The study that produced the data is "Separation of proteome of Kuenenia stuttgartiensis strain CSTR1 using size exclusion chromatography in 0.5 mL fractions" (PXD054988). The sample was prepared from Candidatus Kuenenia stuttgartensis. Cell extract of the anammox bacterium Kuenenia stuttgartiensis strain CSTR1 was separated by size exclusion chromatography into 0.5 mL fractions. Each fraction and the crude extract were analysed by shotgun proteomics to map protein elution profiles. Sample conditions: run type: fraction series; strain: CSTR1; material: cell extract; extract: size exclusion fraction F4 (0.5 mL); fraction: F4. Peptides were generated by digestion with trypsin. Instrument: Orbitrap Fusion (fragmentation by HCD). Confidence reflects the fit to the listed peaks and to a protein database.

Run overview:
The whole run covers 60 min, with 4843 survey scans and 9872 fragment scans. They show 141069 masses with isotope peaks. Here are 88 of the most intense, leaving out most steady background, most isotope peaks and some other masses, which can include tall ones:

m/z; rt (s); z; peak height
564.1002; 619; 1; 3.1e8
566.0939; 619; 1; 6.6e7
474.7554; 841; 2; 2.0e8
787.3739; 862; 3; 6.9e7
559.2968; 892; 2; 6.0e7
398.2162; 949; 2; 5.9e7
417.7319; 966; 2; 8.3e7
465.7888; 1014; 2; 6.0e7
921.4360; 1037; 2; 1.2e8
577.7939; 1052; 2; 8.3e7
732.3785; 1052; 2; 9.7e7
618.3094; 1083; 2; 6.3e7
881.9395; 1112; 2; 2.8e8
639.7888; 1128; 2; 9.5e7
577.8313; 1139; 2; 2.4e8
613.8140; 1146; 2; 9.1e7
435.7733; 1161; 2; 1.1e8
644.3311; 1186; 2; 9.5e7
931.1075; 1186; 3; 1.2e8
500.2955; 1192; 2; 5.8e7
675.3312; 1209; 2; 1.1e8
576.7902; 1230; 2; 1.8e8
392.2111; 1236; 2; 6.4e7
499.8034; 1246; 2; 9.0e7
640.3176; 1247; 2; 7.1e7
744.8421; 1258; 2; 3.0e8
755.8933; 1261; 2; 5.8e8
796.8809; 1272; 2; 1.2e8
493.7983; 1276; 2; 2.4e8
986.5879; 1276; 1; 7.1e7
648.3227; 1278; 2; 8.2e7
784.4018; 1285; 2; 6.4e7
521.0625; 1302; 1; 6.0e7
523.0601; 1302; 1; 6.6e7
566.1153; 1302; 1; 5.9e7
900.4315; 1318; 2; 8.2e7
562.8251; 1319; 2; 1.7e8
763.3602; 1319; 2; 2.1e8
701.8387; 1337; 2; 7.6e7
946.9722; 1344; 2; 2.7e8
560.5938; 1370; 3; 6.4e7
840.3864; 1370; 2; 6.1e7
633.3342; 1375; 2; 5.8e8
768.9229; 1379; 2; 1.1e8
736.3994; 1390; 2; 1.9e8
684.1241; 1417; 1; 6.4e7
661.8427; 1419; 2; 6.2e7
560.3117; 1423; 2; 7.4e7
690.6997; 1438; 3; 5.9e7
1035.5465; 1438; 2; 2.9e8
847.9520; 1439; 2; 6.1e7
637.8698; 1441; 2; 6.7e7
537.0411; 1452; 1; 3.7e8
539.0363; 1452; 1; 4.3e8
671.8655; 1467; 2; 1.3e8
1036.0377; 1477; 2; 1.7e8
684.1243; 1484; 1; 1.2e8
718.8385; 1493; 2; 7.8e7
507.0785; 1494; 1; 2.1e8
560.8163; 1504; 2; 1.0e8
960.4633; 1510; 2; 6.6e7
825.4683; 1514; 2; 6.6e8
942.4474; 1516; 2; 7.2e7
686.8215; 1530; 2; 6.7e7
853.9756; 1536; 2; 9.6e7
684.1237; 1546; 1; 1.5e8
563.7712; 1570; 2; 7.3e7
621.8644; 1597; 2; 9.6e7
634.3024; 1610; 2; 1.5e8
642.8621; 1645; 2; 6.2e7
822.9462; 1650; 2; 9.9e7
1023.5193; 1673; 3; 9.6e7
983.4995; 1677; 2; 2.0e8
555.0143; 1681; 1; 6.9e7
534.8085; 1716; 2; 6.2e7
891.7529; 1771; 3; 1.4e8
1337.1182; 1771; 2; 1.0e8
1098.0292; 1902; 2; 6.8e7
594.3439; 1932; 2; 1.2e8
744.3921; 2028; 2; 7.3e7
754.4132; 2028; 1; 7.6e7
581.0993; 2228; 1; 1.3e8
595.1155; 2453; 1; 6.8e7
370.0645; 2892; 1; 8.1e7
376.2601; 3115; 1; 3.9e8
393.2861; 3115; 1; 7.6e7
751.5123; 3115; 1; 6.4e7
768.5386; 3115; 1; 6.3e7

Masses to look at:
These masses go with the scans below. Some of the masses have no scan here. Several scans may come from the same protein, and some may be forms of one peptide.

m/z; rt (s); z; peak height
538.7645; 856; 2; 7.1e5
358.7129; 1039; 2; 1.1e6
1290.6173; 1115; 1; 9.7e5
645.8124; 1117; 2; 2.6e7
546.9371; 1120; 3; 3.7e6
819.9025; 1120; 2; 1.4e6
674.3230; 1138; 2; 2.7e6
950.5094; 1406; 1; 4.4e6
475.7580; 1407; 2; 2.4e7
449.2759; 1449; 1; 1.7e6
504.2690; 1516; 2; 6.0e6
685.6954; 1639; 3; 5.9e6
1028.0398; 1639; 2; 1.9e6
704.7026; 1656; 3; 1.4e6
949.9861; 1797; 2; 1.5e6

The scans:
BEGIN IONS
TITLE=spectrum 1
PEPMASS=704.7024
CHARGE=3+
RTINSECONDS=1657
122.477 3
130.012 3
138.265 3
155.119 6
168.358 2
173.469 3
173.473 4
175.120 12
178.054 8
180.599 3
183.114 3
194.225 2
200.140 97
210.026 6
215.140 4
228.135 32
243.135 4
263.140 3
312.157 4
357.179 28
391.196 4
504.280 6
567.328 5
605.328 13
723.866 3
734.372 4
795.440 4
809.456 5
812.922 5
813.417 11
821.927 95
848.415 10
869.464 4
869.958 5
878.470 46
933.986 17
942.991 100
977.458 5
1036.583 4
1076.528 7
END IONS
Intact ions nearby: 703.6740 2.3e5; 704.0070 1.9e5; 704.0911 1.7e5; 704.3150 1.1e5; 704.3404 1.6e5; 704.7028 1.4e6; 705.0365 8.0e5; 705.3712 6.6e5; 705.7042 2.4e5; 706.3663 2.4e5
Proposed sequence: (+57.02)-GLELPVRVDVENETLTDR - likely
Ion assignments:
y16^2+: 942.99
a2: 200.14
y14^2+: 821.93
y15^2+: 878.47
b2: 228.14
b3: 357.18
y16-H2O^2+: 933.99
y5: 605.33
y1: 175.12
y14-NH3^2+: 813.42
y7: 848.42
y9: 1076.53
y4: 504.28
y15-NH3^2+: 869.96
y8: 977.46
internal-PVRVD: 567.33
y14-H2O^2+: 812.92
internal-TL: 215.14
y3: 391.20
b9: 1036.58
y6: 734.37
y15-H2O^2+: 869.46
internal-LE: 243.14
y12^2+: 723.87

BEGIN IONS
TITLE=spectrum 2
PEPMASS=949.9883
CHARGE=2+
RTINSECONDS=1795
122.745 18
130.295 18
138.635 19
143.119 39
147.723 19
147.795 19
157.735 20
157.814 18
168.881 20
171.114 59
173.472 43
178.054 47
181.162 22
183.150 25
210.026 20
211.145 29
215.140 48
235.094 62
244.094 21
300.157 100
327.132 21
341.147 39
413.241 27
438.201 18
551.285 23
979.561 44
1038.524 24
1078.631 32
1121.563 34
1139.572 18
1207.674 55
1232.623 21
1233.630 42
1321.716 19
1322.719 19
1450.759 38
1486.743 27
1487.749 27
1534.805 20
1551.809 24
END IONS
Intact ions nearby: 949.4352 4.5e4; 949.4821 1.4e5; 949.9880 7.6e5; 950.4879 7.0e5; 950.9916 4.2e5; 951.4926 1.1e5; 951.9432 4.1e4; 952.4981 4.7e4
Proposed sequence: GLELPVRVDVENETLTD - near certain
Ion assignments:
b3: 300.16
y2: 235.09
b2: 171.11
b11: 1207.67
internal-TL: 215.14
b9: 979.56
a2: 143.12
b13: 1450.76
b10: 1078.63
internal-LP: 211.15
b4: 413.24
y13 isotope: 1487.75
y13: 1486.74
internal-LP-CO: 183.15
b14: 1551.81
internal-EN: 244.09
b12 isotope: 1322.72
b12: 1321.72

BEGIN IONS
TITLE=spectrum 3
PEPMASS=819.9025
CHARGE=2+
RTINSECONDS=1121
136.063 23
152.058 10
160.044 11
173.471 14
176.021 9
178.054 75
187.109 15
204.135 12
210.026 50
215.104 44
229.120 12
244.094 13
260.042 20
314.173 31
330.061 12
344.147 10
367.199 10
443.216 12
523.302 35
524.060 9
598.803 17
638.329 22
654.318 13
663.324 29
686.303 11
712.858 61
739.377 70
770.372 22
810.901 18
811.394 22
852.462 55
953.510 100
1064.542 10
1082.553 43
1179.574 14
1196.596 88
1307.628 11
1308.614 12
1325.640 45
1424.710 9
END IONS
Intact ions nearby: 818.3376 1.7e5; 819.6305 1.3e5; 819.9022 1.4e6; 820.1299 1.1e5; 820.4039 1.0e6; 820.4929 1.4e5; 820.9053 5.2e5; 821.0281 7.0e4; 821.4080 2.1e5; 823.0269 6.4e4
Proposed sequence: VDVENETLTDRYGK - near certain
Ion assignments:
y8: 953.51
y10: 1196.60
y6: 739.38
y12^2+: 712.86
y7: 852.46
y11: 1325.64
b2: 215.10
y9: 1082.55
y4: 523.30
b3: 314.17
y11^2+: 663.32
p-NH3^2+: 811.39
y13^2+: 770.37
y5: 638.33
p-H2O^2+: 810.90
y10^2+: 598.80
a2: 187.11
y10-NH3: 1179.57
y11-H2O^2+: 654.32
internal-EN: 244.09
y11-NH3: 1308.61
b4: 443.22
y2: 204.14
internal-VE: 229.12
b6: 686.30
y11-H2O: 1307.63
internal-DVE: 344.15
y9-H2O: 1064.54
y3: 367.20
y12: 1424.71

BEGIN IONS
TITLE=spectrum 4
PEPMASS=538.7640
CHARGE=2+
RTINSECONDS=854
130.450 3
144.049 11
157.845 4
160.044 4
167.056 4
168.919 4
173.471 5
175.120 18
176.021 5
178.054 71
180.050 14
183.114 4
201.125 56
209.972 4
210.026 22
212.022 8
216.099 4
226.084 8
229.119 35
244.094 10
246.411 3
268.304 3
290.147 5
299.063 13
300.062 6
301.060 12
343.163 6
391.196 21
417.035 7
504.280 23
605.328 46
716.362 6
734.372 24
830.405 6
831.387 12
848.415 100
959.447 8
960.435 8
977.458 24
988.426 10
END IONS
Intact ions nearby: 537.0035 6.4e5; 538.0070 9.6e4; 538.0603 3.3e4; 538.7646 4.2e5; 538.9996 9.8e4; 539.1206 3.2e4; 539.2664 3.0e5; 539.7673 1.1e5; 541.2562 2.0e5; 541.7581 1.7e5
Proposed sequence: VENETLTDR - near certain
Ion assignments:
y7: 848.42
a2: 201.13
y5: 605.33
b2: 229.12
y6: 734.37
y8: 977.46
y4: 504.28
y3: 391.20
y1: 175.12
y7-NH3: 831.39
internal-EN: 244.09
y8-H2O: 959.45
y8-NH3: 960.44
internal-EN-H2O: 226.08
b3: 343.16
y7-H2O: 830.41
y6-H2O: 716.36
y2: 290.15
internal-EN-CO: 216.10

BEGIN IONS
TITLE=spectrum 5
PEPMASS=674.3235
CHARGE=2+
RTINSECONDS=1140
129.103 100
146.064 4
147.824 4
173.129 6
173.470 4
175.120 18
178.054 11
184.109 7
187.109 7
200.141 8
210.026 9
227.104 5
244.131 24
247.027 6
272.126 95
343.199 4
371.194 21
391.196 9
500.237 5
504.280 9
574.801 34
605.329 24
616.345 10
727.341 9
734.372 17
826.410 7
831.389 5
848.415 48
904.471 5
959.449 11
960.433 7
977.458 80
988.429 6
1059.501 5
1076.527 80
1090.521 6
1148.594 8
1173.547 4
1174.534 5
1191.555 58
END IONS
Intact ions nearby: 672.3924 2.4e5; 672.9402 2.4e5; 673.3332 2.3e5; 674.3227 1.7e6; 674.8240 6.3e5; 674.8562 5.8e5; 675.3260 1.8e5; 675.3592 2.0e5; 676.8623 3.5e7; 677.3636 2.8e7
Relative to scan 4, the neutral mass is about 271.12 Da heavier. Recurring here: that scan's y1, y3, y4, y5, y6, y7 and y8. Moved by the same mass: that scan's b2 to 500.24 (b4 here).
Proposed sequence: (+57.02)-VDVENETLTDR - very likely
Ion assignments:
a1: 129.10
b2: 272.13
y9: 1076.53
y8: 977.46
y10: 1191.56
y7: 848.42
y5: 605.33
a2: 244.13
b3: 371.19
y1: 175.12
y6: 734.37
y8-H2O: 959.45
y4: 504.28
y3: 391.20
y8-NH3: 960.43
y10-NH3: 1174.53
b4: 500.24
y7-NH3: 831.39
y9-NH3: 1059.50
a3: 343.20

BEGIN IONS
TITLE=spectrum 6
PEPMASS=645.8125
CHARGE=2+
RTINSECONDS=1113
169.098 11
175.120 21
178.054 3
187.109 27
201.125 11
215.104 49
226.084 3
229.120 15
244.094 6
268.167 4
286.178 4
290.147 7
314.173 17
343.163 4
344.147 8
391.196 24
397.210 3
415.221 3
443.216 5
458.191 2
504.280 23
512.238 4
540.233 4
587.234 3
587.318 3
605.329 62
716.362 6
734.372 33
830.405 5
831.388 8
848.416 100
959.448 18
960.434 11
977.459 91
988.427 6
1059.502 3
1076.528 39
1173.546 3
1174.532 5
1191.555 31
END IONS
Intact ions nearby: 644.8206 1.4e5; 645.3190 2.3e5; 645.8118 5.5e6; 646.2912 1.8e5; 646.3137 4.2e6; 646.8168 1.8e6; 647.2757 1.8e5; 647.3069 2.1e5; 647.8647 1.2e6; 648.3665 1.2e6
Against scan 5, this peptide measures about 57.02 Da lighter. Recurring here: scan 5's y3, y4, y5, y6, y7, y8, y9 and y10. Shifted by that mass: scan 5's b2 to 215.10, b3 to 314.17, b4 to 443.22.
Proposed sequence: VDVENETLTDR - near certain
Ion assignments:
y7: 848.42
y8: 977.46
y5: 605.33
b2: 215.10
y9: 1076.53
y6: 734.37
y10: 1191.56
a2: 187.11
y3: 391.20
y4: 504.28
y1: 175.12
y8-H2O: 959.45
b3: 314.17
internal-VE: 229.12
y8-NH3: 960.43
internal-VE-CO: 201.13
y7-NH3: 831.39
internal-DVE: 344.15
y2: 290.15
y6-H2O: 716.36
internal-EN: 244.09
b4: 443.22
y7-H2O: 830.41
y10-NH3: 1174.53
a3: 286.18
b5-NH3: 540.23
internal-VEN: 343.16
y9-NH3: 1059.50
a4: 415.22
internal-EN-H2O: 226.08
y10-H2O: 1173.55
y5-H2O: 587.32
internal-DVEN: 458.19

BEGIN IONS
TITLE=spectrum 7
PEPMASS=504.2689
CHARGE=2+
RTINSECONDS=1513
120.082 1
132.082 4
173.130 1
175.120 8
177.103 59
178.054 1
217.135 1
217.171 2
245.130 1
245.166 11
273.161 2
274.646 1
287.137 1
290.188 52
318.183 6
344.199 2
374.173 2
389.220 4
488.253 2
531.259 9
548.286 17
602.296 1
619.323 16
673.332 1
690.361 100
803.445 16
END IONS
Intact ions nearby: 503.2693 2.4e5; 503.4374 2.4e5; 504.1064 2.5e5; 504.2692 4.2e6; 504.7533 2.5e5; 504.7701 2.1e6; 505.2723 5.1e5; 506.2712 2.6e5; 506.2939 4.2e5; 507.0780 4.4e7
Proposed sequence: (+57.02)-FIAAPFER - very likely
Ion assignments:
y6: 690.36
a1: 177.10
a2: 290.19
y4: 548.29
y7: 803.45
y5: 619.32
y4-NH3: 531.26
y1: 175.12
b2: 318.18
b3: 389.22
internal-PFE: 374.17
y5-NH3: 602.30
Imm-F: 120.08
internal-PF: 245.13
internal-PF-CO: 217.14
y2-NH3: 287.14
y6-NH3: 673.33
y4^2+: 274.65

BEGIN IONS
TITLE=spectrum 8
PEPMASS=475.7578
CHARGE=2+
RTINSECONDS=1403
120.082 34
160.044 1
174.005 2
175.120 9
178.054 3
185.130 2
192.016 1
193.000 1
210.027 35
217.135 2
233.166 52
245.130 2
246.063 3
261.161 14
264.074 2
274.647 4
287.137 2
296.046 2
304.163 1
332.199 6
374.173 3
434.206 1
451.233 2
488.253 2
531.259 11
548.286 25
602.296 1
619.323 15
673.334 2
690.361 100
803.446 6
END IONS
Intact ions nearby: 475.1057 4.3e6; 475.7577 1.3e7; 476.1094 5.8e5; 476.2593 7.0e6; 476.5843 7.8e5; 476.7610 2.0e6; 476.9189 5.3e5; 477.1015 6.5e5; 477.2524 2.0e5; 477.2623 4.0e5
Compared with scan 7, the neutral mass is about 57.02 Da lighter. Recurring here: scan 7's y1, y4, y4^2+, y5, y6 and y7. Moved by the same mass: scan 7's b2 to 261.16, b3 to 332.20.
Proposed sequence: FIAAPFER - near certain
Ion assignments:
y6: 690.36
a2: 233.17
Imm-F: 120.08
y4: 548.29
y5: 619.32
b2: 261.16
y4-NH3: 531.26
y1: 175.12
b3: 332.20
y7: 803.45
y4^2+: 274.65
internal-PFE: 374.17
internal-PF: 245.13
internal-PF-CO: 217.14
y3: 451.23
internal-IA: 185.13
y6-NH3: 673.33
y2-NH3: 287.14
y5-NH3: 602.30
y3-NH3: 434.21
y2: 304.16

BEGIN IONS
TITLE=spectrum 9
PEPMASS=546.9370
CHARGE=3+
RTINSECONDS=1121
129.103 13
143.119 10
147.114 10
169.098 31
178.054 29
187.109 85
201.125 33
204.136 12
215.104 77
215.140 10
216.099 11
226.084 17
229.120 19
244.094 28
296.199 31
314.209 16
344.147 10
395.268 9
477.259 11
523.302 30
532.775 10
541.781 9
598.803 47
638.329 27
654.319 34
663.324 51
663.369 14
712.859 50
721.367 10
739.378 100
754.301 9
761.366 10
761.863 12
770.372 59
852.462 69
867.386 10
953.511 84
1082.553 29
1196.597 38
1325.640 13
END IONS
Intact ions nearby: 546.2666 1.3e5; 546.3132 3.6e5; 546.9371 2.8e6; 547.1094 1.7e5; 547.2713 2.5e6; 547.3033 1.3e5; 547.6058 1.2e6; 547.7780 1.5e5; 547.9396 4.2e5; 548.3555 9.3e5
Same neutral mass as scan 3, in a different charge state and at about the same time. Shared peaks include that scan's y8, y9, y10, y10^2+, y11, y11^2+, y12^2+ and y13^2+.
Proposed sequence: VDVENETLTDRYGK - near certain
Ion assignments:
y6: 739.38
a2: 187.11
y8: 953.51
b2: 215.10
y7: 852.46
y13^2+: 770.37
y11^2+: 663.32
y12^2+: 712.86
y10^2+: 598.80
y10: 1196.60
y11-H2O^2+: 654.32
internal-VE-CO: 201.13
y4: 523.30
y9: 1082.55
internal-EN: 244.09
y5: 638.33
internal-VE: 229.12
internal-EN-H2O: 226.08
y1-H2O: 129.10
y11: 1325.64
y2: 204.14
y13-NH3^2+: 761.86
y8^2+: 477.26
internal-EN-CO: 216.10
internal-DVE: 344.15
y1: 147.11
internal-TL: 215.14
y6-H2O: 721.37
y9-H2O^2+: 532.78
y13-H2O^2+: 761.37
y9^2+: 541.78

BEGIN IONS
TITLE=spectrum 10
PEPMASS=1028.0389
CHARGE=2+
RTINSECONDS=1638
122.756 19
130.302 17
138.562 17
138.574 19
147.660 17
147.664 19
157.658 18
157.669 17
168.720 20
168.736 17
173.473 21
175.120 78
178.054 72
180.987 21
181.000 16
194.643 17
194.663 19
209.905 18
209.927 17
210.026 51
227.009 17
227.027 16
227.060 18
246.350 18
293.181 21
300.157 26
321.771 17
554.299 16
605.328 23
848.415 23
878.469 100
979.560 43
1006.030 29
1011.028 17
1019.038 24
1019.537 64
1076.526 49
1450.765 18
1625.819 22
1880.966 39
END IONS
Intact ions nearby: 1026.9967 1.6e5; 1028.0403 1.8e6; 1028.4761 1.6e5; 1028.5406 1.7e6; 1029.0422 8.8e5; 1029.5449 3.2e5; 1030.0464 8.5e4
Compared with scan 2, the neutral mass is about 156.10 Da heavier. The peaks in common include scan 2's b3, b9 and b13.
Proposed sequence: GLELPVRVDVENETLTDR - very likely
Ion assignments:
y15^2+: 878.47
y1: 175.12
p-NH3^2+: 1019.54
y9: 1076.53
b9: 979.56
b17: 1880.97
b3: 300.16
p-H2O^2+: 1019.04
y7: 848.42
y5: 605.33
y14-NH3: 1625.82
b13: 1450.77

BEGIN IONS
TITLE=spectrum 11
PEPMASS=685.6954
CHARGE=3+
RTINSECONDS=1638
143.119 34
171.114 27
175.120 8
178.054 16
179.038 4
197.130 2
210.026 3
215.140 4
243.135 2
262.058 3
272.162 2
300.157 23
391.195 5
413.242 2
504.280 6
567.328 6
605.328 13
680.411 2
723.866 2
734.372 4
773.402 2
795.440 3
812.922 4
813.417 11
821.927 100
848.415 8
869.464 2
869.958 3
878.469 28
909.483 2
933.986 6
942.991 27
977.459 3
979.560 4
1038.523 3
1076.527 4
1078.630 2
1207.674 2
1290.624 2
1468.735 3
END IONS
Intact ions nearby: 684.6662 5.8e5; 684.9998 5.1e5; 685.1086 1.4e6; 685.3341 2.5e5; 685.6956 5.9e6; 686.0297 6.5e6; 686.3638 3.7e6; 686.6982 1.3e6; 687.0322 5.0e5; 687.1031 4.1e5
Same neutral mass as scan 10, in a different charge state and at about the same time. Recurring here: that scan's b3, b9, y1, y5, y7, y9 and y15^2+.
Proposed sequence: GLELPVRVDVENETLTDR - near certain
Ion assignments:
y14^2+: 821.93
a2: 143.12
y15^2+: 878.47
y16^2+: 942.99
b2: 171.11
b3: 300.16
y5: 605.33
y14-NH3^2+: 813.42
y1: 175.12
y7: 848.42
y16-H2O^2+: 933.99
internal-PVRVD: 567.33
y4: 504.28
y3: 391.20
y9: 1076.53
y14-H2O^2+: 812.92
internal-TL: 215.14
y6: 734.37
b9: 979.56
y8: 977.46
y15-NH3^2+: 869.96
b4: 413.24
b11: 1207.67
internal-LE: 243.14
b10: 1078.63
y15-H2O^2+: 869.46
y13^2+: 773.40
y11: 1290.62
internal-PV: 197.13
y12^2+: 723.87
a3: 272.16

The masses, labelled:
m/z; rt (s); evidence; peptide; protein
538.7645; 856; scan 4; VENETLTDR; rpoA
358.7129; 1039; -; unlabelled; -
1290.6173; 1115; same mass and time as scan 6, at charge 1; VDVENETLTDR; rpoA
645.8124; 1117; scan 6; VDVENETLTDR; rpoA
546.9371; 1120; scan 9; VDVENETLTDRYGK; rpoA
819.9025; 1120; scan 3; VDVENETLTDRYGK; rpoA
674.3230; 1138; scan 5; (+57.02)-VDVENETLTDR; rpoA
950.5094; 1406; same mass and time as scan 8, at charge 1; FIAAPFER; rpoA
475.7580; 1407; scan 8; FIAAPFER; rpoA
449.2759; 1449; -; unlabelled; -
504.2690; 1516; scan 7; (+57.02)-FIAAPFER; rpoA
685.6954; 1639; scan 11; GLELPVRVDVENETLTDR; rpoA
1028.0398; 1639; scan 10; GLELPVRVDVENETLTDR; rpoA
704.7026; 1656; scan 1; (+57.02)-GLELPVRVDVENETLTDR (uncertain); rpoA, if the peptide is right
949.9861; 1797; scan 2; GLELPVRVDVENETLTD; rpoA

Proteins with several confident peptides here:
- Scans 2, 3, 4, 5, 6, 7, 8, 9, 10 and 11: 6 peptides of DNA-directed RNA polymerase subunit alpha (rpoA, Q1Q168, Kuenenia stuttgartiensis). These scans cover residues 7-35 of its 338 residues. Scan 1 may belong here too.